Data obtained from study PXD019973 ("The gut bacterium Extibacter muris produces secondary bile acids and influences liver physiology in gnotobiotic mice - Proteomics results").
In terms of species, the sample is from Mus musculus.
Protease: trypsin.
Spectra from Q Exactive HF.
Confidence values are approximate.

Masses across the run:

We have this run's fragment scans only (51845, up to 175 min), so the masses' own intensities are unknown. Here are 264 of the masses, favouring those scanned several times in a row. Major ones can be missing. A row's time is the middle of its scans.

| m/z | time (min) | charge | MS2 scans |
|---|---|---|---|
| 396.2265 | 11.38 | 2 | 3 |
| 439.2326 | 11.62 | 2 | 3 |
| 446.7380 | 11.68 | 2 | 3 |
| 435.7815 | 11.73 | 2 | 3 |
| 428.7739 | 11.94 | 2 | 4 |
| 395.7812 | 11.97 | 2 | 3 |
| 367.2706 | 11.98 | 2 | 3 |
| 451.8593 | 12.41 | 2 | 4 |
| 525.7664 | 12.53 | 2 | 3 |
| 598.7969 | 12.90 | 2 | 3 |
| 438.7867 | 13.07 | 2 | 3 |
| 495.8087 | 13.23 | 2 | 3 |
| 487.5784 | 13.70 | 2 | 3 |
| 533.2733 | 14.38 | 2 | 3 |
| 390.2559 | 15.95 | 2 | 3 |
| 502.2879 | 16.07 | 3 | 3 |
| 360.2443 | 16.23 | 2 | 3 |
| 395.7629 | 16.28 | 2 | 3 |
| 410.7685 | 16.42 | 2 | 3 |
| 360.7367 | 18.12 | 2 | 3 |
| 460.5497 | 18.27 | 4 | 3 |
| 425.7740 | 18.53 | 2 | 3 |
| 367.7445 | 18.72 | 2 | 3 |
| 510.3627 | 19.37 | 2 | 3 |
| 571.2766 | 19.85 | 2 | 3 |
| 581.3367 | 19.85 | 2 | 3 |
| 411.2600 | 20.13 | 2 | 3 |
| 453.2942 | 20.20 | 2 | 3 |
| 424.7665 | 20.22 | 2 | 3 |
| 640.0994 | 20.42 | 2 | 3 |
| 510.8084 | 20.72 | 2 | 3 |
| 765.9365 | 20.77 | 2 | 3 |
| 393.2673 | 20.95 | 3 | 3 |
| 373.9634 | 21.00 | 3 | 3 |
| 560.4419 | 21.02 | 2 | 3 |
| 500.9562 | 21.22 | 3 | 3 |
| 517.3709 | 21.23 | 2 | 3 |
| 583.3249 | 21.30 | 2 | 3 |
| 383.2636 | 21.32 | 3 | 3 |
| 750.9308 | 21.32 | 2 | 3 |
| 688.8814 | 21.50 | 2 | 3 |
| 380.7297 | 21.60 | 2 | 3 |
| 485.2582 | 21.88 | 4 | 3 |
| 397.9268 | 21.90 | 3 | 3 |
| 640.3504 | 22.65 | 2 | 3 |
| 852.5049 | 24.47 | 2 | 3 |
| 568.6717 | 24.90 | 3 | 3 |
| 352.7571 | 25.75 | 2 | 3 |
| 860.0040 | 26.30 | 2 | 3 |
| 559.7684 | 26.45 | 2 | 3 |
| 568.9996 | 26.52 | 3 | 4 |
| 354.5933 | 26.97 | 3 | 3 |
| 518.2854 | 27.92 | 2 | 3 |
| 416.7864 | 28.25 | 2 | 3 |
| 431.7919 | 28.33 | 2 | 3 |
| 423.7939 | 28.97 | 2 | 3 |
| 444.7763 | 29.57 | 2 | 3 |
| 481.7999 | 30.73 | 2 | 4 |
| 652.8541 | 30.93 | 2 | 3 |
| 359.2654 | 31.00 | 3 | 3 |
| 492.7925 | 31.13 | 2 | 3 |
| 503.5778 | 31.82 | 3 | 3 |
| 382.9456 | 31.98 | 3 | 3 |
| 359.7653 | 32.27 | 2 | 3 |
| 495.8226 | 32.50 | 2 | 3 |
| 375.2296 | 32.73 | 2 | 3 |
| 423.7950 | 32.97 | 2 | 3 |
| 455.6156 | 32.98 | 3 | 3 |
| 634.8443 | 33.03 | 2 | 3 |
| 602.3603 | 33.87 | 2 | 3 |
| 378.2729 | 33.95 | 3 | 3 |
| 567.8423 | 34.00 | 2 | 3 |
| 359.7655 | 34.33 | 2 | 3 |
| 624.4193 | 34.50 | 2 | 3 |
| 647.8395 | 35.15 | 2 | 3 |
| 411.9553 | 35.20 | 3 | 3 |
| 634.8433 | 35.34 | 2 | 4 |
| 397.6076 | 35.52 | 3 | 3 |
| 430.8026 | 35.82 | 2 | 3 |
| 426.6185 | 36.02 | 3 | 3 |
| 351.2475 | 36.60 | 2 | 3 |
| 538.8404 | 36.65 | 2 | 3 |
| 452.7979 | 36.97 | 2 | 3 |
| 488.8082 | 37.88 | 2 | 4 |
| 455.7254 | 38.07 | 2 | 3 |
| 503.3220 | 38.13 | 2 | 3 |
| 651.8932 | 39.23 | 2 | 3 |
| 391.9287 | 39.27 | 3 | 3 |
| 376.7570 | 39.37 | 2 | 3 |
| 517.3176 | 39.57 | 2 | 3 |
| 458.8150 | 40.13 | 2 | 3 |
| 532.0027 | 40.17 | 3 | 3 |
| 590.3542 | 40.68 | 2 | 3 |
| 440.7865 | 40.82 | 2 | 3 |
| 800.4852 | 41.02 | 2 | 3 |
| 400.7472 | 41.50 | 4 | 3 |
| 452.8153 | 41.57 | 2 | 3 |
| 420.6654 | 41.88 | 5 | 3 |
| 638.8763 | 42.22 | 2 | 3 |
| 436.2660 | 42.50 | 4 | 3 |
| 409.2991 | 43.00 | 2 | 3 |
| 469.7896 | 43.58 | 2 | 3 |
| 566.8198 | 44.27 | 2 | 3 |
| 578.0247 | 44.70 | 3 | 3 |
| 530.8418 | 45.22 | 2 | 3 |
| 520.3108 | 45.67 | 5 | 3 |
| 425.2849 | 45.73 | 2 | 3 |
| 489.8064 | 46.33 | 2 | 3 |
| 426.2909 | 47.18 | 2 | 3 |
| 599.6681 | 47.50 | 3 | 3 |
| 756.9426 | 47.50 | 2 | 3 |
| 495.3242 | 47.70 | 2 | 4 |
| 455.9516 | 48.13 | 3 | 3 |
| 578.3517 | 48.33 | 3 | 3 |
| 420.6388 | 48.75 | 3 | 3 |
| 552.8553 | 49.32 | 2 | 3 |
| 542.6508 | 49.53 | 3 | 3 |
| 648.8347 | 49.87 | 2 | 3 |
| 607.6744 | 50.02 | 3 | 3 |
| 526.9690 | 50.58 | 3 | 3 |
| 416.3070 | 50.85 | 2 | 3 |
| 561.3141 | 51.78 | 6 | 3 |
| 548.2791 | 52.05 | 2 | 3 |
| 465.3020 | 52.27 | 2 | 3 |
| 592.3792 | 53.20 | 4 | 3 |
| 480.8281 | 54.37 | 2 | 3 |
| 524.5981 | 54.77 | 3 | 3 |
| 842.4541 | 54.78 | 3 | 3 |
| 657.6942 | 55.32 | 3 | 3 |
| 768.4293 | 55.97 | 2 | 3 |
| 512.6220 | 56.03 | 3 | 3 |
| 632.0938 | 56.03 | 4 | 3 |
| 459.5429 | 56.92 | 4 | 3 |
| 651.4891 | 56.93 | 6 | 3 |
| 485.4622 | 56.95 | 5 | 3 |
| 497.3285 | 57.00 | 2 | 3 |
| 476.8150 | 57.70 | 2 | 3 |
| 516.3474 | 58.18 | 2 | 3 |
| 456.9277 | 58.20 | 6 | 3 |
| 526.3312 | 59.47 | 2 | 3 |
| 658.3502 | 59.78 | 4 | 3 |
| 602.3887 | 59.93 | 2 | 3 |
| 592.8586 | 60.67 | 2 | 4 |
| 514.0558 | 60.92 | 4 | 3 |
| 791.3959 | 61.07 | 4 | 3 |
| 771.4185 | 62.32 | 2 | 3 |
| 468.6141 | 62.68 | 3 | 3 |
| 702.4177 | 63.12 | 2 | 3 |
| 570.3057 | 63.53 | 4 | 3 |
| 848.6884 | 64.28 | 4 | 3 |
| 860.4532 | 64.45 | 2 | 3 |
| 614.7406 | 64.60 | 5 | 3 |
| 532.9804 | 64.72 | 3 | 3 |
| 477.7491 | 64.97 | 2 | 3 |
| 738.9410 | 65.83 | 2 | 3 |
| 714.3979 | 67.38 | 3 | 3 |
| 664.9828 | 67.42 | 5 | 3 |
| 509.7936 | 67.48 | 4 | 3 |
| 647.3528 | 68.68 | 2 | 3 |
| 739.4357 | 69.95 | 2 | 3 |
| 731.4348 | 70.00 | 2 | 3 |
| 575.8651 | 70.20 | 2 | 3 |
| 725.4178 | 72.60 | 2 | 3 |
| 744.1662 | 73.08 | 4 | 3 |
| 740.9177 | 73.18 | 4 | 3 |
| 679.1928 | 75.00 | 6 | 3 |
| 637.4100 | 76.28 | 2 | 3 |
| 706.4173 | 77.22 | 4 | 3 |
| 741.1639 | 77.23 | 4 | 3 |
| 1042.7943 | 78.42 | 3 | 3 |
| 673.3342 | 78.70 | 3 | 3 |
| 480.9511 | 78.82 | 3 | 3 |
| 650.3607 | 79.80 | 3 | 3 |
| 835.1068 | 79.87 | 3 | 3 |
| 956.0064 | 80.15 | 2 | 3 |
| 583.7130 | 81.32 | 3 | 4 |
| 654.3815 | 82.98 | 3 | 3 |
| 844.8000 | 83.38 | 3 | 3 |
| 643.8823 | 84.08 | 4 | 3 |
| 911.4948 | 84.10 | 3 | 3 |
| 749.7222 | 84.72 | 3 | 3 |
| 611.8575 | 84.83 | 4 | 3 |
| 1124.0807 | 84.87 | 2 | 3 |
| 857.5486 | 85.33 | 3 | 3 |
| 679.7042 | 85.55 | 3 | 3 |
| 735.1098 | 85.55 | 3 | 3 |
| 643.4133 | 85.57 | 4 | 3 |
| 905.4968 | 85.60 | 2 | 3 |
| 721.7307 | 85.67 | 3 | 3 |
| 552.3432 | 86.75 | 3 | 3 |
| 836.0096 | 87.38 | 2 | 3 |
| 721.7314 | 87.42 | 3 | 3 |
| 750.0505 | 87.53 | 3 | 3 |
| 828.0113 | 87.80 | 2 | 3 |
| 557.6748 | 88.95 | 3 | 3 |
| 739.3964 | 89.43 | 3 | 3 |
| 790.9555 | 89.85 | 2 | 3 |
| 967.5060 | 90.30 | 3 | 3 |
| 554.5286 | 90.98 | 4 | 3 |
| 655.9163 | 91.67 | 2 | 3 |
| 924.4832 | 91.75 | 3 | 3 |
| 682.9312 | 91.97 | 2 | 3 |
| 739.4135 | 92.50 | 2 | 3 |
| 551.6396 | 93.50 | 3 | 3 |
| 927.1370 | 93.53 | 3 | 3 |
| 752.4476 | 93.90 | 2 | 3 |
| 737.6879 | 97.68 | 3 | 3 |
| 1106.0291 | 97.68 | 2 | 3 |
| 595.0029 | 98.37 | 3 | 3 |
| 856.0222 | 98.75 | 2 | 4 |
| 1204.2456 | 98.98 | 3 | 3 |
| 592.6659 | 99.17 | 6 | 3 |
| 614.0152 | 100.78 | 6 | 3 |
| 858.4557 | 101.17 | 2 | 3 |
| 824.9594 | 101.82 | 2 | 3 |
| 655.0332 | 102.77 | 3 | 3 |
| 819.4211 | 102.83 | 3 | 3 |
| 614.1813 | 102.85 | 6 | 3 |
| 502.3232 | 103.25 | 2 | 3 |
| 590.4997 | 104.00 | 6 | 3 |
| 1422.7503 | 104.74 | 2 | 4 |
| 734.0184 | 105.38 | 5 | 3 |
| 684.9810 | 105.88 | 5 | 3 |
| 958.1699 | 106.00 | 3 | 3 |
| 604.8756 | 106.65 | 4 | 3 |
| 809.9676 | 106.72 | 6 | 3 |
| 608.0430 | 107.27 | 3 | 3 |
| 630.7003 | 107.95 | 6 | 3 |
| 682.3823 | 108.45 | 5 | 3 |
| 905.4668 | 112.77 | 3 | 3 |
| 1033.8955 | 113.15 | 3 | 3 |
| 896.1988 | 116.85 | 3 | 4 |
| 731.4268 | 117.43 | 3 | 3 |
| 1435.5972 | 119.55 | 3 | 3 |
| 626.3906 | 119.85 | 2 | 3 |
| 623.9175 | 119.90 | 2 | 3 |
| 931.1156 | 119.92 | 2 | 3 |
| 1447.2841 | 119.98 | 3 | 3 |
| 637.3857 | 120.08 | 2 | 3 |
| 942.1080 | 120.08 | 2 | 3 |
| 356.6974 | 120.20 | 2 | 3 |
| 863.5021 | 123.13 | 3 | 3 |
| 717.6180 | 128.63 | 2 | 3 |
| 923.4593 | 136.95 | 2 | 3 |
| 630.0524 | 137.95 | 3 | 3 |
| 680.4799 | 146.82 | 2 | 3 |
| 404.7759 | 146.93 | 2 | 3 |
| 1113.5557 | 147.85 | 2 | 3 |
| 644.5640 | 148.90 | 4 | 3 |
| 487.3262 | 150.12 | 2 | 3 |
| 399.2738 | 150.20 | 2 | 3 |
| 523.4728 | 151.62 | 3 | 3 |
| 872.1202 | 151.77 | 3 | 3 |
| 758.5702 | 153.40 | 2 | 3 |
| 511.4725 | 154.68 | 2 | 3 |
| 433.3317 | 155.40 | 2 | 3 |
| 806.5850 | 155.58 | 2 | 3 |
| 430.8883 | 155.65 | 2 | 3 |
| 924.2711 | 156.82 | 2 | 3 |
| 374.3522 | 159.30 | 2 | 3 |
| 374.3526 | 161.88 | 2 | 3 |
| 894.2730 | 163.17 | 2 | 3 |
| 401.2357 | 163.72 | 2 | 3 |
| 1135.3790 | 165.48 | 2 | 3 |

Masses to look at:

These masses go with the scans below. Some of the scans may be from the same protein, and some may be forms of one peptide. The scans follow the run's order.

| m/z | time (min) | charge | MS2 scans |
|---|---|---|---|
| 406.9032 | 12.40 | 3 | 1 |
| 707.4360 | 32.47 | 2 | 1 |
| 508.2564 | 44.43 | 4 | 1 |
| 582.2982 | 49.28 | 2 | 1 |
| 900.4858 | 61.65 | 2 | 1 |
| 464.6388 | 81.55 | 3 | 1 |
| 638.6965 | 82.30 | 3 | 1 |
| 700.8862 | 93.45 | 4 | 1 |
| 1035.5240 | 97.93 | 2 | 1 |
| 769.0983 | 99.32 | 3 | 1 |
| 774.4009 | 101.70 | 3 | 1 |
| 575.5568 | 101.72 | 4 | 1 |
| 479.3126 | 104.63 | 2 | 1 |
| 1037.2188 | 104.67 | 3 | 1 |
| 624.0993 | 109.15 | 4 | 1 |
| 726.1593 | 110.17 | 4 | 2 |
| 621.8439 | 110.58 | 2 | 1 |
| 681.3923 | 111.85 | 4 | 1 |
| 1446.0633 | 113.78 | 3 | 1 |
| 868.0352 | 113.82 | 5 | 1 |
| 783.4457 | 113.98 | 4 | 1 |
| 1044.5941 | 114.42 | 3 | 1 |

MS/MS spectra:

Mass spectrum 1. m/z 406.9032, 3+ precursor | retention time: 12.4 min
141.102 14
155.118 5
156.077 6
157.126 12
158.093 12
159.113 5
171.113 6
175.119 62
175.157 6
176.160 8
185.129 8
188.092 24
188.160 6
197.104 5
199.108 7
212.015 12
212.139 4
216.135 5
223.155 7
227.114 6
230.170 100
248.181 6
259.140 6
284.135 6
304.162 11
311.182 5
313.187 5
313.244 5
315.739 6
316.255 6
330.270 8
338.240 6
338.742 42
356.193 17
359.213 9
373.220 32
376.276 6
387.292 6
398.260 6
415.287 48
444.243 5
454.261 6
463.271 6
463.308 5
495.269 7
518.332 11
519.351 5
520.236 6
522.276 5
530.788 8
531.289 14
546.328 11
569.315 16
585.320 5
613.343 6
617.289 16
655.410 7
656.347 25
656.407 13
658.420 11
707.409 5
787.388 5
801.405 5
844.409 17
Assignment: K[+229.1629]GMSGRPTR (unlikely, 35%); or [+229.1629]-KGMSGRPTR (unlikely, 25%)
Protein: Cytosol aminopeptidase (Lap3, Q9CPY7), if the peptide is right
Labelled peaks for the leading candidate:
  158.093 y1-NH3
  175.119 y1
  230.170 intact tag
  259.140 y2-NH3
  311.182 internal GRP
  330.270 a1
  356.193 y3-NH3
  373.220 y3
  387.292 a2
  398.260 b2-NH3
  415.287 b2
  463.271 b7-H2O(2+)
  518.332 a3
  546.328 b3
  569.315 y5-NH3
  656.347 y6-NH3
  787.388 y7-NH3
  844.409 y8-NH3

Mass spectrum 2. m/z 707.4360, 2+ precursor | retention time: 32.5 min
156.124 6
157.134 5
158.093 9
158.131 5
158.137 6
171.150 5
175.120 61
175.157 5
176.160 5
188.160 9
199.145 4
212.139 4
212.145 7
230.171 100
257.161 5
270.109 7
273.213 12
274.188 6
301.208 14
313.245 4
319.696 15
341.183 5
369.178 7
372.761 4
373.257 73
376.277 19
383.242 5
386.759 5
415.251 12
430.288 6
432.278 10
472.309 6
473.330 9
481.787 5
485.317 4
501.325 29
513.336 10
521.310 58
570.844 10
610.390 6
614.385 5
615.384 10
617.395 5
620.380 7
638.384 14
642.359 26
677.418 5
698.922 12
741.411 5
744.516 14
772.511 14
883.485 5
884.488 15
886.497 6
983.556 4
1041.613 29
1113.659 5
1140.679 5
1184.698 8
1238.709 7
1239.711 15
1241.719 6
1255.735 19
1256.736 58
Assignment: [+229.1629]-ANK[+229.1629]PGDVVR (confident, 99%)
Protein: Cytosol aminopeptidase (Lap3, Q9CPY7)
Labelled peaks:
  158.093 y1-NH3
  171.150 internal VV-CO
  175.120 y1
  199.145 internal VV
  230.171 intact tag
  257.161 y2-NH3
  270.109 internal PGD
  273.213 a1
  274.188 y2
  301.208 b1
  369.178 internal PGDV
  373.257 y3
  415.251 b2
  472.309 internal NK[+229.1629]
  521.310 b6(2+)
  570.844 b7(2+)
  620.380 b8(2+)
  642.359 y6
  698.922 p-NH3(2+)
  744.516 a3
  772.511 b3
  1041.613 b6
  1113.659 y8
  1140.679 b7

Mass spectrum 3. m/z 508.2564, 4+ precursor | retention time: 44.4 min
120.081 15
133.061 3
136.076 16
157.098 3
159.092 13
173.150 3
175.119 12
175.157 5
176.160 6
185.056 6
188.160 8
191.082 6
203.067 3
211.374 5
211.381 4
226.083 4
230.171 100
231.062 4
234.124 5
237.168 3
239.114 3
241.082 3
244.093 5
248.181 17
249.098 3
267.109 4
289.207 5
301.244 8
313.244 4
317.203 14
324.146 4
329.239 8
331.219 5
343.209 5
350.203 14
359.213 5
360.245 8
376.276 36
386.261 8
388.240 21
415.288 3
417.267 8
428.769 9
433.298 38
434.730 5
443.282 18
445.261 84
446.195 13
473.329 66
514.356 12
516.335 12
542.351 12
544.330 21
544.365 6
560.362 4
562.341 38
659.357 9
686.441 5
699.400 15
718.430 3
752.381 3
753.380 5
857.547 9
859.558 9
Assignment: [+229.1629]-SAGVDDQENWHEGK[+229.1629] (confident, 99%)
Protein: Cytosol aminopeptidase (Lap3, Q9CPY7)
Labelled peaks:
  157.098 internal GV
  159.092 immonium W
  203.067 internal DD-CO
  230.171 intact tag
  231.062 internal DD
  239.114 internal HE-CO
  244.093 internal DQ
  249.098 internal HE-H2O
  267.109 internal HE
  289.207 a1
  317.203 b1
  324.146 internal WH
  350.203 y4(2+)
  360.245 a2
  376.276 y1
  388.240 b2
  415.288 y2-H2O
  417.267 a3
  433.298 y2
  434.730 y5-NH3(2+)
  445.261 b3
  516.335 a4
  544.330 b4
  562.341 y3
  659.357 b5
  699.400 y4

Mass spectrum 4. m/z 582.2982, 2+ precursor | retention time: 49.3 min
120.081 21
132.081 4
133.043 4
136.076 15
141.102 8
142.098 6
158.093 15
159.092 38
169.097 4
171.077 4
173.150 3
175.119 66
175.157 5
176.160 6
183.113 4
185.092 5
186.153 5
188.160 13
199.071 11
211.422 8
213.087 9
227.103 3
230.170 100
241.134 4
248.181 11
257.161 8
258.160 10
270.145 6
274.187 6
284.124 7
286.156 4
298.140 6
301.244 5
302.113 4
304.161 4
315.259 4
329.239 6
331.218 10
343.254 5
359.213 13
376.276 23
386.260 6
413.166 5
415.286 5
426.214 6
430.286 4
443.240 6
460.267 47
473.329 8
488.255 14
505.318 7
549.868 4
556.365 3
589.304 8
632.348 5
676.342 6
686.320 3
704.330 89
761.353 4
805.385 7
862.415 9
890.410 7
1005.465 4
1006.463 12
Assignment: [+229.1629]-TEDEERR (probable, 90%); or [+229.1629]-TEDERER (unlikely, 5%)
Protein: Zinc finger protein interacting with ribonucleoprotein K (Zik1, Q80YP6)
Labelled peaks for the leading candidate:
  158.093 y1-NH3
  175.119 y1
  230.170 intact tag
  331.218 b1
  443.240 y3-NH3
  589.304 y4
  686.320 b4-H2O
  704.330 b4

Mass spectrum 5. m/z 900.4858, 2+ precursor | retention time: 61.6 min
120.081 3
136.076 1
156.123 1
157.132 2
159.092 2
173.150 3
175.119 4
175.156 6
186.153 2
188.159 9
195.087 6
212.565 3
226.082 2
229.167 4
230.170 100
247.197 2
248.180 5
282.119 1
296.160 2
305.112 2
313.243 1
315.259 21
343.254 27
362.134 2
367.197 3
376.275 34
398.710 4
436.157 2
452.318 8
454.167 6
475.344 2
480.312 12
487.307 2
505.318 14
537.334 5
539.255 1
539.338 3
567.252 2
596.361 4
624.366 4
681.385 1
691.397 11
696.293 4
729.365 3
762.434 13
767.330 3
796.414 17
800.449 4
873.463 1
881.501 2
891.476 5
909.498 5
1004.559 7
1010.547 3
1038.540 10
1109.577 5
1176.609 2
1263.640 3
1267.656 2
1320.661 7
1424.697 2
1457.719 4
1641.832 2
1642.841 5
Assignment: [+229.1629]-LHGSGDLEAWEK[+229.1629] (confident, 99%)
Protein: Cytosol aminopeptidase (Lap3, Q9CPY7)
Labelled peaks:
  159.092 immonium W
  195.087 internal HG
  230.170 intact tag
  282.119 internal HGS
  315.259 a1
  343.254 b1
  376.275 y1
  398.710 b6(2+)
  452.318 a2
  480.312 b2
  487.307 y2-H2O
  505.318 y2
  537.334 b3
  624.366 b4
  681.385 b5
  691.397 y3
  729.365 y11(2+)
  762.434 y4
  796.414 b6
  873.463 y5-H2O
  881.501 a7
  891.476 y5
  909.498 b7
  1004.559 y6
  1010.547 a8
  1038.540 b8
  1109.577 b9
  1176.609 y8
  1263.640 y9
  1320.661 y10
  1424.697 b11
  1457.719 y11

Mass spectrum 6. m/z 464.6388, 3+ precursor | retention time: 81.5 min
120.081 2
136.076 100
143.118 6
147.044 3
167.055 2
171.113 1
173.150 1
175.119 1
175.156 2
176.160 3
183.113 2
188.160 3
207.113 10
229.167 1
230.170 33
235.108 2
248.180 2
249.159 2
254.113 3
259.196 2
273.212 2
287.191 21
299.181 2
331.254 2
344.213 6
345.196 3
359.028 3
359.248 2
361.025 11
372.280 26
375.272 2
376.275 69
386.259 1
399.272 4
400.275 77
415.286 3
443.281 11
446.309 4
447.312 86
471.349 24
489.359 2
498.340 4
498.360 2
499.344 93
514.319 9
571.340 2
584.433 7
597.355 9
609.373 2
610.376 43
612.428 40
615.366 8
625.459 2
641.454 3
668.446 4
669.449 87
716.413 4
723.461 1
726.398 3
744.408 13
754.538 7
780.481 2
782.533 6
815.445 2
Assignment: [+229.1629]-GLVLGIYAK[+229.1629] (confident, 99%)
Protein: Cytosol aminopeptidase (Lap3, Q9CPY7)
Labelled peaks:
  136.076 immonium Y
  143.118 internal LG-CO
  171.113 internal LG
  207.113 internal YA-CO
  230.170 intact tag
  235.108 internal YA
  259.196 a1
  287.191 b1
  359.248 y1-NH3
  372.280 a2
  376.275 y1
  400.275 b2
  447.312 y2
  471.349 a3
  499.344 b3
  584.433 a4
  610.376 y3
  612.428 b4
  641.454 a5
  669.449 b5
  723.461 y4
  754.538 a6
  780.481 y5
  782.533 b6

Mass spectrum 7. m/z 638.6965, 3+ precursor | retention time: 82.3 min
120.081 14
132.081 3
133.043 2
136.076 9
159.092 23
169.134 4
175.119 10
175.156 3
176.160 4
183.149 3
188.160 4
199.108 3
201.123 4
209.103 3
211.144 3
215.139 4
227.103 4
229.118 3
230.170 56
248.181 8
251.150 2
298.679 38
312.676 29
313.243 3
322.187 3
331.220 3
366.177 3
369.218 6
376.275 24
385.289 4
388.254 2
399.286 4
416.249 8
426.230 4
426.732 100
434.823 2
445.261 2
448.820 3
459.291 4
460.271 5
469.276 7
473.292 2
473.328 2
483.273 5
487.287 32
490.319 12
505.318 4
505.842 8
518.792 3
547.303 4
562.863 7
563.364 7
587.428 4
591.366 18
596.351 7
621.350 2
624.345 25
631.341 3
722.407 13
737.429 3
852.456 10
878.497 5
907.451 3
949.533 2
Assignment: [+229.1629]-WAHLDIAGVMTNK[+229.1629] (confident, 99%)
Protein: Cytosol aminopeptidase (Lap3, Q9CPY7)
Labelled peaks:
  159.092 immonium W
  201.123 internal LD-CO
  209.103 internal AH
  229.118 internal LD
  230.170 intact tag
  251.150 internal HL
  312.676 b3(2+)
  322.187 internal AHL
  366.177 internal HLD
  369.218 b4(2+)
  376.275 y1
  388.254 a1
  416.249 b1
  426.732 b5(2+)
  459.291 a2
  469.276 b2-H2O
  473.292 y2-NH3
  483.273 b6(2+)
  487.287 b2
  490.319 y2
  518.792 b7(2+)
  547.303 b8(2+)
  591.366 y3
  596.351 a3
  624.345 b3
  722.407 y4
  737.429 b4
  852.456 b5
  878.497 y6
  949.533 y7

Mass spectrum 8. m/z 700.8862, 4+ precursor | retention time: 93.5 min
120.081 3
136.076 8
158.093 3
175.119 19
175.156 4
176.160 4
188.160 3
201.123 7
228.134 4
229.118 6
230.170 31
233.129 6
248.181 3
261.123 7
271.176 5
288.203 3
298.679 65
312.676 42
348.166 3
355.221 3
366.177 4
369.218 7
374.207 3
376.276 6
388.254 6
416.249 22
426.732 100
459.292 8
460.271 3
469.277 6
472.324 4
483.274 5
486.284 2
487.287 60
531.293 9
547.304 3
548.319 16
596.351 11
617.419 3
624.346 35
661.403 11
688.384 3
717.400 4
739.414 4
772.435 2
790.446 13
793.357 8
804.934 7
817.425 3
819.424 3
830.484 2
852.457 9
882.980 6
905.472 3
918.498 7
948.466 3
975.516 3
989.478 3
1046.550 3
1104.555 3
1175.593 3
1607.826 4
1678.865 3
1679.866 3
Compared with scan 7, this peptide measures about 886.45 Da heavier. The peaks in common include that scan's b2, b3, b3(2+), b4(2+), b5, b5(2+), b6(2+) and b8(2+).
Assignment: [+229.1629]-WAHLDIAGVMTNK[+229.1629]DEIPYLR (confident, 99%)
Protein: Cytosol aminopeptidase (Lap3, Q9CPY7)
Labelled peaks:
  136.076 immonium Y
  158.093 y1-NH3
  175.119 y1
  201.123 internal LD-CO
  228.134 internal AGV
  229.118 internal LD
  230.170 intact tag
  233.129 internal PY-CO
  261.123 internal PY
  271.176 y2-NH3
  288.203 y2
  312.676 b3(2+)
  366.177 internal HLD
  369.218 b4(2+)
  374.207 internal IPY
  388.254 a1
  416.249 b1
  426.732 b5(2+)
  459.292 a2
  469.277 b2-H2O
  483.274 b6(2+)
  487.287 b2
  531.293 y4-NH3
  547.304 b8(2+)
  548.319 y4
  596.351 a3
  624.346 b3
  661.403 y5
  688.384 internal TNK[+229.1629]D
  739.414 y10(2+)
  772.435 y6-H2O
  790.446 y6
  804.934 y11(2+)
  852.457 b5
  882.980 y13(2+)
  905.472 y7
  918.498 y14(2+)

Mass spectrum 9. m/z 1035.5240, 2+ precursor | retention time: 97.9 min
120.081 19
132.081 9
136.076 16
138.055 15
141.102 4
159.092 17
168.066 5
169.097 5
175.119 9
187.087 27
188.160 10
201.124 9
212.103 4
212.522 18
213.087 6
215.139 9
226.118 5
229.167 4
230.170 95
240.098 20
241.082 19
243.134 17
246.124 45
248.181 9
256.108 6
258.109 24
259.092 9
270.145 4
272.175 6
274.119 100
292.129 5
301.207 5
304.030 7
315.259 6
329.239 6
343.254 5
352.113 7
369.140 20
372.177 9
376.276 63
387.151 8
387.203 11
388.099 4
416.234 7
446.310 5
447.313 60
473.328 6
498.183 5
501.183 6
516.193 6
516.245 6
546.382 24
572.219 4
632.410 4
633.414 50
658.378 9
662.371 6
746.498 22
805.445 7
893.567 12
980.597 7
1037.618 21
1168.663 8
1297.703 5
Assignment: SWIEEQEMGSFLSVAK[+229.1629] (confident, 99%)
Protein: Cytosol aminopeptidase (Lap3, Q9CPY7)
Labelled peaks:
  120.081 immonium F
  159.092 immonium W
  201.124 internal LS
  215.139 internal IE-CO
  230.170 intact tag
  240.098 internal EQ-H2O
  241.082 internal EE-H2O
  243.134 internal IE
  246.124 a2
  256.108 b2-H2O
  258.109 internal EQ
  259.092 internal EE
  274.119 b2
  292.129 internal GSF
  369.140 internal EEQ-H2O
  372.177 internal IEE
  376.276 y1
  387.151 internal EEQ
  387.203 b3
  447.313 y2
  516.193 internal EEQE
  516.245 b4
  546.382 y3
  633.414 y4
  746.498 y5
  893.567 y6
  980.597 y7
  1037.618 y8
  1168.663 y9
  1297.703 y10

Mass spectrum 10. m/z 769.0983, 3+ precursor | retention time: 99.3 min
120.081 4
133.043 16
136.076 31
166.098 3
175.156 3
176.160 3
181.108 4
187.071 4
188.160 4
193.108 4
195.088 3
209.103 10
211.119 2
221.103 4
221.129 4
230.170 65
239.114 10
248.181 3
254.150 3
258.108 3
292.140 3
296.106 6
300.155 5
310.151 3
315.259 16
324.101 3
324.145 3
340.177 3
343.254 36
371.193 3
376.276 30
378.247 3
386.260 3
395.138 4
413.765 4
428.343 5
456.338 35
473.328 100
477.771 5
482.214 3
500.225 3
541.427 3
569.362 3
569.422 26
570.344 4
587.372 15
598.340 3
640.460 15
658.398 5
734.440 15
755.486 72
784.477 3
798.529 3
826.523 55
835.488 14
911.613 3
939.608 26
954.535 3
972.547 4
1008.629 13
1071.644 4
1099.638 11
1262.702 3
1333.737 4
Assignment: [+229.1629]-LILADALC[+57.0215]YAHTFNPK[+229.1629] (confident, 99%)
Protein: Cytosol aminopeptidase (Lap3, Q9CPY7)
Labelled peaks:
  120.081 immonium F
  133.043 immonium C(cam)
  136.076 immonium Y
  181.108 internal AH-CO
  187.071 internal AD
  209.103 internal AH
  211.119 internal HT-CO
  221.103 internal HT-H2O
  230.170 intact tag
  239.114 internal HT
  258.108 internal ADA
  292.140 internal AHT-H2O
  296.106 internal C[+57.0215]Y-CO
  300.155 internal LAD
  310.151 internal AHT
  315.259 a1
  324.101 internal C[+57.0215]Y
  343.254 b1
  371.193 internal LADA
  376.276 y1
  395.138 internal C[+57.0215]YA
  428.343 a2
  456.338 b2
  473.328 y2
  477.771 y6-H2O(2+)
  500.225 internal HTFN
  541.427 a3
  569.362 y3-H2O
  569.422 b3
  570.344 y3-NH3
  587.372 y3
  640.460 b4
  734.440 y4
  755.486 b5
  798.529 a6
  826.523 b6
  835.488 y5
  911.613 a7
  939.608 b7
  954.535 y6-H2O
  972.547 y6
  1071.644 a8
  1099.638 b8
  1262.702 b9
  1333.737 b10

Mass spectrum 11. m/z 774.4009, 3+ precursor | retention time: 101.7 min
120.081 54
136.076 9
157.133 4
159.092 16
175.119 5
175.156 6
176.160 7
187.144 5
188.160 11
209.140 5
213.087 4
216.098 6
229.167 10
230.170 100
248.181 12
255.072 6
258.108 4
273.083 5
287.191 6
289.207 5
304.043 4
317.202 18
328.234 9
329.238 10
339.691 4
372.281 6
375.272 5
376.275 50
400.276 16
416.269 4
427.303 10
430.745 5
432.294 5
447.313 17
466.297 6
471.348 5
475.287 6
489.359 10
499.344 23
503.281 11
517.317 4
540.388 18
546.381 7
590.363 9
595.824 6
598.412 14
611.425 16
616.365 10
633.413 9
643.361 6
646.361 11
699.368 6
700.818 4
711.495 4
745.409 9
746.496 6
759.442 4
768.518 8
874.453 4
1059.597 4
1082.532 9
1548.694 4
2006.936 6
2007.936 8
Assignment: unassigned

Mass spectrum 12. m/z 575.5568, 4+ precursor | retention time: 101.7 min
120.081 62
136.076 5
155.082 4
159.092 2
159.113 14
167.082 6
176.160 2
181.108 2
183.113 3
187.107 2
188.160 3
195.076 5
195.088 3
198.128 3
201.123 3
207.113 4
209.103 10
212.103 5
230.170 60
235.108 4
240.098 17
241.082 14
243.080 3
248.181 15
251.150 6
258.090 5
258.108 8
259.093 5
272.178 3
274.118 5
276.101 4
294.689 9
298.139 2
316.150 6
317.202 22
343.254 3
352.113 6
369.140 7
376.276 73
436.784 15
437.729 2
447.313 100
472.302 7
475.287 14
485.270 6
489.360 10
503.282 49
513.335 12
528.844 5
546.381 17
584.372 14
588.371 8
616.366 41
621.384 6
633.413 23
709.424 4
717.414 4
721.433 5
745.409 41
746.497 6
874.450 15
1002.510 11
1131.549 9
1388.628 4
Relative to scan 9, this peptide measures about 229.16 Da heavier. The peaks in common include that scan's y1, y2, y3, y4 and y5. Moved by the same mass: that scan's b2 to 503.282, b3 to 616.366, b4 to 745.409.
Assignment: [+229.1629]-SWIEEQEMGSFLSVAK[+229.1629] (confident, 99%)
Protein: Cytosol aminopeptidase (Lap3, Q9CPY7)
Labelled peaks:
  120.081 immonium F
  159.092 immonium W
  159.113 internal SV-CO
  183.113 internal LS-H2O
  187.107 internal SV
  201.123 internal LS
  207.113 internal SF-CO
  230.170 intact tag
  235.108 internal SF
  240.098 internal EQ-H2O
  241.082 internal EE-H2O
  258.090 internal MGS-H2O
  258.108 internal EQ
  259.093 internal EE
  276.101 internal MGS
  317.202 b1
  376.276 y1
  447.313 y2
  475.287 a2
  485.270 b2-H2O
  503.282 b2
  546.381 y3
  588.371 a3
  616.366 b3
  633.413 y4
  717.414 a4
  745.409 b4
  746.497 y5
  874.450 b5
  1002.510 b6
  1131.549 b7
  1388.628 b10-H2O

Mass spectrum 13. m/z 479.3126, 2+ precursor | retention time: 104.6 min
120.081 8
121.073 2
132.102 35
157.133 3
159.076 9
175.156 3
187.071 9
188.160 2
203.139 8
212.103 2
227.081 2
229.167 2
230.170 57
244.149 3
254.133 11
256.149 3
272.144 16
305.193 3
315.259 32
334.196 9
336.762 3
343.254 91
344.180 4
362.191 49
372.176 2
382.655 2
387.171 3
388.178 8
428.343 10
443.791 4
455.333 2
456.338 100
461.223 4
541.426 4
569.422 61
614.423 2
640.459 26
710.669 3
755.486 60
Relative to scan 10, the neutral mass is about 1347.66 Da lighter. Recurring here: that scan's b1, b2, b3, b4 and b5.
Assignment: [+229.1629]-LILADAL (confident, 98%)
Protein: Cytosol aminopeptidase (Lap3, Q9CPY7) (or a close relative)
Labelled peaks:
  132.102 y1
  159.076 internal AD-CO
  187.071 internal AD
  203.139 y2
  230.170 intact tag
  315.259 a1
  343.254 b1
  428.343 a2
  456.338 b2
  541.426 a3
  569.422 b3
  640.459 b4
  755.486 b5

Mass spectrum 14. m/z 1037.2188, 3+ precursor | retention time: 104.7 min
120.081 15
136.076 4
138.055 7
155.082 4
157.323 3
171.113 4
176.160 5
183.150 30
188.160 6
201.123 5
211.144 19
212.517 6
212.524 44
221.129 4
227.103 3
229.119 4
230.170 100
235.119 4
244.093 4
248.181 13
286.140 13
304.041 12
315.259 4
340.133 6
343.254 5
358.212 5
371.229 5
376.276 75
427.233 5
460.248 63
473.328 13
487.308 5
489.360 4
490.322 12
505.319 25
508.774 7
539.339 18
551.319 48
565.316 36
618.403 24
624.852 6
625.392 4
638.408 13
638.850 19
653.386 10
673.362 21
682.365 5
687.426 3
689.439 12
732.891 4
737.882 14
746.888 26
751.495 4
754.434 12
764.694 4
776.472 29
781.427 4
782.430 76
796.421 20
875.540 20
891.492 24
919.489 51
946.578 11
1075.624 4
Assignment: [+229.1629]-LFYEHPIFSEVISDQEAVSALEK[+229.1629] (confident, 99%)
Protein: L-serine dehydratase/L-threonine deaminase (Sds, Q8VBT2)
Labelled peaks:
  120.081 immonium F
  136.076 immonium Y
  171.113 internal AV
  183.150 internal PI-CO
  201.123 internal IS
  211.144 internal PI
  229.119 internal EV
  230.170 intact tag
  235.119 internal HP
  244.093 internal DQ
  315.259 a1
  343.254 b1
  358.212 internal PIF
  371.229 internal VSAL
  376.276 y1
  460.248 b5(2+)
  487.308 y2-H2O
  490.322 b2
  505.319 y2
  508.774 b6(2+)
  565.316 b7(2+)
  618.403 y3
  625.392 a3
  638.850 b8(2+)
  653.386 b3
  673.362 b9-H2O(2+)
  682.365 b9(2+)
  689.439 y4
  737.882 b10-H2O(2+)
  746.888 b10(2+)
  754.434 a4
  776.472 y5
  782.430 b4
  796.421 b11(2+)
  875.540 y6
  891.492 a5
  919.489 b5
  946.578 y7
  1075.624 y8

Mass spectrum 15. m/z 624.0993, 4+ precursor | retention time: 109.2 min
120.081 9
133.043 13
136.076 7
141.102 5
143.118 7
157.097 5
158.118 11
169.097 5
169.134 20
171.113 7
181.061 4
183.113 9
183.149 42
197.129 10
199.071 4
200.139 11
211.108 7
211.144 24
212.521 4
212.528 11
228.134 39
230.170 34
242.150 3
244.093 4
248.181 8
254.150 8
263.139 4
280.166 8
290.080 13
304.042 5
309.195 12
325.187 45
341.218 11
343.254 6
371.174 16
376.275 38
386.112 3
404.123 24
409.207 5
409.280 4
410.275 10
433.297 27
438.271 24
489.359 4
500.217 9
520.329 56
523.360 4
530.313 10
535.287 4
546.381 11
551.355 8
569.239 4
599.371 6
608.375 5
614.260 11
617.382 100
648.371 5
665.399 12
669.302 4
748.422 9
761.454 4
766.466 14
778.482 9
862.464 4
Assignment: LNLPINIIGLAPLC[+57.0215]ENMPSGK[+229.1629] (confident, 99%)
Protein: Cytosol aminopeptidase (Lap3, Q9CPY7)
Labelled peaks:
  133.043 immonium C(cam)
  141.102 internal AP-CO
  143.118 internal IG-CO
  169.097 internal AP
  171.113 internal IG
  183.149 internal LP-CO
  200.139 a2
  211.108 b2-NH3
  211.144 internal LP
  228.134 b2
  230.170 intact tag
  242.150 internal GLA
  244.093 internal EN
  290.080 internal C[+57.0215]E
  309.195 y4(2+)
  325.187 internal NLP
  341.218 b3
  371.174 internal PLC[+57.0215]
  376.275 y1
  386.112 internal C[+57.0215]EN-H2O
  404.123 internal C[+57.0215]EN
  410.275 a4
  433.297 y2
  438.271 b4
  500.217 internal PLC[+57.0215]E
  520.329 y3
  523.360 a5
  551.355 b5
  599.371 y4-H2O
  608.375 internal PINIIG
  614.260 internal PLC[+57.0215]EN
  617.382 y4
  648.371 b6-NH3
  665.399 b6
  748.422 y5
  761.454 b7-NH3
  778.482 b7
  862.464 y6

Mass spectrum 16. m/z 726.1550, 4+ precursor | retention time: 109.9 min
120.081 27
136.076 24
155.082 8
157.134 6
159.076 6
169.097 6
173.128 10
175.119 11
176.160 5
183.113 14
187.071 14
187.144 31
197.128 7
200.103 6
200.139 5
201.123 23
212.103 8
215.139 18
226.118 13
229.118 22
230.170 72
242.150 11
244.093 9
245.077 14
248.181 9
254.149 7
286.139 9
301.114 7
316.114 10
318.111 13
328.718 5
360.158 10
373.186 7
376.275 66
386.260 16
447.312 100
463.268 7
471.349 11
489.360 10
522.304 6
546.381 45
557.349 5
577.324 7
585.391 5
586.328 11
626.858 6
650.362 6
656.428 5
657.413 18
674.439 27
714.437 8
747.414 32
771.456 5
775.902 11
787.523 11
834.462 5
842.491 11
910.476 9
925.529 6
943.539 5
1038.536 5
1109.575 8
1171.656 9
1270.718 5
Assignment: LK[+229.1629]NEGATVEVVGEMLDEAIQVAK[+229.1629] (confident, 99%)
Protein: L-serine dehydratase/L-threonine deaminase (Sds, Q8VBT2)
Labelled peaks:
  230.170 intact tag
  286.139 internal VGE
  301.114 internal NEG
  316.114 internal DEA
  318.111 internal GEM
  360.158 internal MLD
  376.275 y1
  447.312 y2
  463.268 b7-H2O(2+)
  471.349 b2
  546.381 y3
  577.324 b9-H2O(2+)
  585.391 b3
  586.328 b9(2+)
  626.858 b10-H2O(2+)
  656.428 y4-H2O
  657.413 y4-NH3
  674.439 y4
  714.437 b4
  771.456 b5
  787.523 y5
  842.491 b6
  925.529 b7-H2O
  943.539 b7
  1171.656 b9
  1270.718 b10

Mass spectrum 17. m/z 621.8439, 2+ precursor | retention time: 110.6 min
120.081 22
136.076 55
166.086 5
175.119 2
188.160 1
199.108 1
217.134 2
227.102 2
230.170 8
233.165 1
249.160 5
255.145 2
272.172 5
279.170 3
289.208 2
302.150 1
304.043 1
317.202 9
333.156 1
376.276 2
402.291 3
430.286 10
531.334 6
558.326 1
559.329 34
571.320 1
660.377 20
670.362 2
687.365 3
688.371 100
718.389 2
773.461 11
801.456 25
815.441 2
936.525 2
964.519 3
Assignment: [+229.1629]-SLEEIYLF (confident, 99%)
Protein: Small ribosomal subunit protein uS5 (Rps2, P25444)
Labelled peaks:
  120.081 immonium F
  136.076 immonium Y
  166.086 y1
  230.170 intact tag
  279.170 y2
  289.208 a1
  317.202 b1
  402.291 a2
  430.286 b2
  531.334 a3
  559.329 b3
  660.377 a4
  670.362 b4-H2O
  688.371 b4
  773.461 a5
  801.456 b5
  936.525 a6
  964.519 b6

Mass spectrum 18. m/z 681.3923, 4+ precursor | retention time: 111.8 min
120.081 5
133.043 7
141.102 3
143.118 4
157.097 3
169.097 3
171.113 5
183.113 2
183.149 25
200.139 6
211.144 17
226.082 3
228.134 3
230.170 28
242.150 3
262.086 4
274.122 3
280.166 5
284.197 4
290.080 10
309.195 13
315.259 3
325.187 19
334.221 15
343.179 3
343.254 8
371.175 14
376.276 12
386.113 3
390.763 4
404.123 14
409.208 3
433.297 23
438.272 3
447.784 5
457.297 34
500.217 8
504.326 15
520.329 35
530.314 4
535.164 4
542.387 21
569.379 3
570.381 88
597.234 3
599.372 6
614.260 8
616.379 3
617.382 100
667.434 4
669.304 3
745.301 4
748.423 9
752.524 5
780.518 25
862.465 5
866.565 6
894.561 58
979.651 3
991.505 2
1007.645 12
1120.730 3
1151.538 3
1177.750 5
Compared with scan 15, the neutral mass is about 229.17 Da heavier. Shared peaks include scan 15's y1, y2, y3, y4, y4(2+), y5 and y6. Shifted by that mass: that scan's b2 to 457.297, b3 to 570.381, b4 to 667.434, b5 to 780.518, b6 to 894.561.
Assignment: [+229.1629]-LNLPINIIGLAPLC[+57.0215]ENMPSGK[+229.1629] (confident, 99%)
Protein: Cytosol aminopeptidase (Lap3, Q9CPY7)
Labelled peaks:
  133.043 immonium C(cam)
  141.102 internal AP-CO
  143.118 internal IG-CO
  169.097 internal AP
  171.113 internal IG
  183.149 internal LP-CO
  200.139 internal NL-CO
  211.144 internal LP
  228.134 internal NL
  230.170 intact tag
  242.150 internal GLA
  262.086 internal C[+57.0215]E-CO
  274.122 internal LC[+57.0215]
  284.197 internal IIG
  290.080 internal C[+57.0215]E
  309.195 y4(2+)
  315.259 a1
  325.187 internal NLP
  343.254 b1
  371.175 internal PLC[+57.0215]
  376.276 y1
  386.113 internal C[+57.0215]EN-H2O
  404.123 internal C[+57.0215]EN
  433.297 y2
  438.272 internal NLPI
  457.297 b2
  500.217 internal PLC[+57.0215]E
  520.329 y3
  535.164 internal C[+57.0215]ENM
  542.387 a3
  570.381 b3
  599.372 y4-H2O
  614.260 internal PLC[+57.0215]EN
  617.382 y4
  667.434 b4
  745.301 internal PLC[+57.0215]ENM
  748.423 y5
  752.524 a5
  780.518 b5
  862.465 y6
  866.565 a6
  894.561 b6
  979.651 a7
  991.505 y7
  1007.645 b7
  1120.730 b8
  1151.538 y8
  1177.750 b9

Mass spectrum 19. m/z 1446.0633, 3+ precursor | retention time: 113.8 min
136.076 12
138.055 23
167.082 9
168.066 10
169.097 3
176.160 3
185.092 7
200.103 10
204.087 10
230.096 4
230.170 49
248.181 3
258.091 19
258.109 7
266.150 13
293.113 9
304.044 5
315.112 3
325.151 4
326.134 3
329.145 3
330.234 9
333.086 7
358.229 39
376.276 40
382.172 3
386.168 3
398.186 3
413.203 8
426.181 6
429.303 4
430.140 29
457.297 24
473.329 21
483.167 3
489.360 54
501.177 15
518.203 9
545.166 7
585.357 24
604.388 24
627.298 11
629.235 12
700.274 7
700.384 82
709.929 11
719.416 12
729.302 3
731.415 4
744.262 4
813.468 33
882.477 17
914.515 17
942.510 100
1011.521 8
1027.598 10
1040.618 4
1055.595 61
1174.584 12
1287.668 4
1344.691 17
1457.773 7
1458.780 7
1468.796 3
Assignment: [+229.1629]-QVQDLELPSVEVDPC[+57.0215]GDAQAAAEGAVLGLYEYDDLK[+229.1629] (probable, 90%)
Protein: Cytosol aminopeptidase (Lap3, Q9CPY7)
Labelled peaks:
  136.076 immonium Y
  167.082 internal PS-H2O
  185.092 internal PS
  200.103 internal AQ
  230.096 internal PC[+57.0215]-CO
  230.170 intact tag
  258.091 internal PC[+57.0215]
  258.109 internal AEG
  293.113 internal YE
  315.112 internal PC[+57.0215]G
  329.145 internal AAEG
  330.234 a1
  333.086 internal C[+57.0215]GD
  358.229 b1
  376.276 y1
  386.168 internal DAQA
  413.203 internal PSVE
  429.303 a2
  430.140 internal DPC[+57.0215]G
  457.297 b2
  489.360 y2
  501.177 internal PC[+57.0215]GDA
  585.357 b3
  604.388 y3
  627.298 internal PSVEVD
  629.235 internal PC[+57.0215]GDAQ
  700.384 b4
  719.416 y4
  813.468 b5
  882.477 y5
  914.515 a6
  942.510 b6
  1011.521 y6
  1027.598 a7
  1055.595 b7
  1174.584 y7
  1287.668 y8
  1344.691 y9
  1457.773 y10
  1458.780 y10 M+1

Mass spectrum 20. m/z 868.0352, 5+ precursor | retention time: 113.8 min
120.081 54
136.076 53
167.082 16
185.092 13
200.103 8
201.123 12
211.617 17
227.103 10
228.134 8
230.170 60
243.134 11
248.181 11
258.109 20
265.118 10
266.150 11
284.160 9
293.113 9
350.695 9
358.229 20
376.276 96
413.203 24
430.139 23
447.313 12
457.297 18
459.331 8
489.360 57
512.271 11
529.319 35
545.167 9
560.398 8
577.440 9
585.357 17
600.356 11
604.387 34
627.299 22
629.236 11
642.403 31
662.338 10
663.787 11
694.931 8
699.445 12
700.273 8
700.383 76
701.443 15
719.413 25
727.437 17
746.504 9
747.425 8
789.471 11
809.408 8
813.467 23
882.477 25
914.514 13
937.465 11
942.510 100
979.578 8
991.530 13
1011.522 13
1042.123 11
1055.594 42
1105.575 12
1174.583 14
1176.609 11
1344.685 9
The same neutral mass as scan 19, in a different charge state and at about the same time. Shared peaks include that scan's y1, y2, y3, y4, y5, y6, y7 and y9.
Assignment: [+229.1629]-QVQDLELPSVEVDPC[+57.0215]GDAQAAAEGAVLGLYEYDDLK[+229.1629] (probable, 90%)
Protein: Cytosol aminopeptidase (Lap3, Q9CPY7)
Labelled peaks:
  136.076 immonium Y
  167.082 internal PS-H2O
  185.092 internal PS
  200.103 internal AQ
  228.134 internal VQ
  230.170 intact tag
  243.134 internal LE
  258.109 internal AEG
  265.118 internal YE-CO
  266.150 internal PSV-H2O
  284.160 internal PSV
  293.113 internal YE
  358.229 b1
  376.276 y1
  413.203 internal PSVE
  430.139 internal DPC[+57.0215]G
  457.297 b2
  489.360 y2
  512.271 internal PSVEV
  585.357 b3
  604.387 y3
  627.299 internal PSVEVD
  629.236 internal PC[+57.0215]GDAQ
  700.383 b4
  719.413 y4
  813.467 b5
  882.477 y5
  914.514 a6
  942.510 b6
  1011.522 y6
  1055.594 b7
  1174.583 y7
  1344.685 y9

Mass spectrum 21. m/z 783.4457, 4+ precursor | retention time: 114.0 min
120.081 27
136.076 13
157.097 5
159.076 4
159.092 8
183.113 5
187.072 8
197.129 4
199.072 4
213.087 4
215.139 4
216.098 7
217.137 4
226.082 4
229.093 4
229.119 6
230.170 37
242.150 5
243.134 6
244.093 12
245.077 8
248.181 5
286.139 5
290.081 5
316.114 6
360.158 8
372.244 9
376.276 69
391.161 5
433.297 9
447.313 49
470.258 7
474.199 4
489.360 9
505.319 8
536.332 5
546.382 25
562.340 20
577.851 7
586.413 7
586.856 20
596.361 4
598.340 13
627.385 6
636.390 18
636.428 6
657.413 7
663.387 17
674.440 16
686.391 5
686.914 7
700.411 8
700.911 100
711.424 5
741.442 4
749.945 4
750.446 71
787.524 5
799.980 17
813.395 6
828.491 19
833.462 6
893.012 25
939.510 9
Compared with scan 16, the neutral mass is about 229.16 Da heavier. The peaks in common include that scan's y1, y2, y3, y4 and y5. Shifted by that mass, divided by the ion's charge: scan 16's b9(2+) to 700.911.
Assignment: [+229.1629]-LK[+229.1629]NEGATVEVVGEMLDEAIQVAK[+229.1629] (confident, 99%)
Protein: L-serine dehydratase/L-threonine deaminase (Sds, Q8VBT2)
Labelled peaks:
  157.097 internal VG
  159.076 internal EG-CO
  187.072 internal EG
  216.098 internal NE-CO
  226.082 internal NE-H2O
  229.119 internal VE
  230.170 intact tag
  242.150 internal IQ
  244.093 internal NE
  245.077 internal DE
  286.139 internal VGE
  316.114 internal DEA
  360.158 internal MLD
  376.276 y1
  447.313 y2
  536.332 b6(2+)
  546.382 y3
  577.851 b7-H2O(2+)
  586.856 b7(2+)
  627.385 b8-H2O(2+)
  636.390 b8(2+)
  657.413 y4-NH3
  674.440 y4
  700.911 b9(2+)
  741.442 b10-H2O(2+)
  750.446 b10(2+)
  787.524 y5
  799.980 b11(2+)
  828.491 b12(2+)
  893.012 b13(2+)

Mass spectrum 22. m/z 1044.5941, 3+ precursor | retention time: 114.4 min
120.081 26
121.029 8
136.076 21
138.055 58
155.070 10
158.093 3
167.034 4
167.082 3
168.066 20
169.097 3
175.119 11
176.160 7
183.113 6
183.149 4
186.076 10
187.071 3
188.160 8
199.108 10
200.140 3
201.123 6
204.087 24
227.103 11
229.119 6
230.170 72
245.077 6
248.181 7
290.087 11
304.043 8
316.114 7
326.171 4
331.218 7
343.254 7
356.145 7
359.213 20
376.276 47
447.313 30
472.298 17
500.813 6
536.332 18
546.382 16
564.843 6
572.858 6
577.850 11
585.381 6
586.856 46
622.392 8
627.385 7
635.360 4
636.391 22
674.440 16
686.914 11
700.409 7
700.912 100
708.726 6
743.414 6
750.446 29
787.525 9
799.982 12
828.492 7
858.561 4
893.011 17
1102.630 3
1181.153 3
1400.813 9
Assignment: [+229.1629]-LK[+229.1629]NEGATVEVVGEMLDEAIQVAK[+229.1629] isolated at M+1 (confident, 99%)
Protein: L-serine dehydratase/L-threonine deaminase (Sds, Q8VBT2)
Labelled peaks:
  183.113 internal TV-H2O
  187.071 internal EG
  201.123 internal TV
  229.119 internal VE
  230.170 intact tag
  245.077 internal DE
  316.114 internal DEA
  343.254 b1
  376.276 y1
  447.313 y2
  472.298 b4(2+)
  500.813 b5(2+)
  536.332 b6(2+)
  546.382 y3
  577.850 b7-H2O(2+)
  586.856 b7(2+)
  627.385 b8-H2O(2+)
  636.391 b8(2+)
  674.440 y4
  700.912 b9(2+)
  750.446 b10(2+)
  787.525 y5
  799.982 b11(2+)
  828.492 b12(2+)
  858.561 y6
  893.011 b13(2+)
  1102.630 y8
  1400.813 b9

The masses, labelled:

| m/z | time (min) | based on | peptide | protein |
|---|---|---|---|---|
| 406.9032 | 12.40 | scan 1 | K[+229.1629]GMSGRPTR (only a guess) | Lap3, if the peptide is right |
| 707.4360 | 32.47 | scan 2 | [+229.1629]-ANK[+229.1629]PGDVVR | Lap3 |
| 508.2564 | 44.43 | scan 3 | [+229.1629]-SAGVDDQENWHEGK[+229.1629] | Lap3 |
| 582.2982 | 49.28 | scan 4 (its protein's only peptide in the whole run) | [+229.1629]-TEDEERR | Zik1 (rests on one peptide) |
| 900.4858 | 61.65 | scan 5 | [+229.1629]-LHGSGDLEAWEK[+229.1629] | Lap3 |
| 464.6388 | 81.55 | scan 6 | [+229.1629]-GLVLGIYAK[+229.1629] | Lap3 |
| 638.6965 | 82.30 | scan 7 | [+229.1629]-WAHLDIAGVMTNK[+229.1629] | Lap3 |
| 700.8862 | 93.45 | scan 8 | [+229.1629]-WAHLDIAGVMTNK[+229.1629]DEIPYLR | Lap3 |
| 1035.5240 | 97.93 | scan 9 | SWIEEQEMGSFLSVAK[+229.1629] | Lap3 |
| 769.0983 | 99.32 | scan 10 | [+229.1629]-LILADALC[+57.0215]YAHTFNPK[+229.1629] | Lap3 |
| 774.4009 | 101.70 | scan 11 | unknown | - |
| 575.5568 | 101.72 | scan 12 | [+229.1629]-SWIEEQEMGSFLSVAK[+229.1629] | Lap3 |
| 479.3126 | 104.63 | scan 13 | [+229.1629]-LILADAL | Lap3 (or a close relative) |
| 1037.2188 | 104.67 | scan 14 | [+229.1629]-LFYEHPIFSEVISDQEAVSALEK[+229.1629] | Sds |
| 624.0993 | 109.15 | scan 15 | LNLPINIIGLAPLC[+57.0215]ENMPSGK[+229.1629] | Lap3 |
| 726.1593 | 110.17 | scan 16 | LK[+229.1629]NEGATVEVVGEMLDEAIQVAK[+229.1629] | Sds |
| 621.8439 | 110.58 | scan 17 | [+229.1629]-SLEEIYLF | Rps2 |
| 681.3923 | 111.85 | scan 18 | [+229.1629]-LNLPINIIGLAPLC[+57.0215]ENMPSGK[+229.1629] | Lap3 |
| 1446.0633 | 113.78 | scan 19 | [+229.1629]-QVQDLELPSVEVDPC[+57.0215]GDAQAAAEGAVLGLYEYDDLK[+229.1629] | Lap3 |
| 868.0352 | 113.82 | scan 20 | [+229.1629]-QVQDLELPSVEVDPC[+57.0215]GDAQAAAEGAVLGLYEYDDLK[+229.1629] | Lap3 |
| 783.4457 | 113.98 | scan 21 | [+229.1629]-LK[+229.1629]NEGATVEVVGEMLDEAIQVAK[+229.1629] | Sds |
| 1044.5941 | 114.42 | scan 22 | [+229.1629]-LK[+229.1629]NEGATVEVVGEMLDEAIQVAK[+229.1629] isolated at M+1 | Sds |

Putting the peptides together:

- Scans 2, 3, 5, 6, 7, 8, 9, 10, 12, 13, 15, 18, 19 and 20: 11 peptides of Cytosol aminopeptidase (Lap3, Q9CPY7). These scans cover residues 35-43, 105-118, 131-166, 177-188, 238-253, 322-351, 369-384 and 477-496 of its 519 residues. 1 of the peptides could also come from a close relative. Scan 1 may belong here too.
- Scans 14, 16, 21 and 22: 2 peptides of L-serine dehydratase/L-threonine deaminase (Sds, Q8VBT2). These scans cover residues 99-121 and 235-257 of its 327 residues.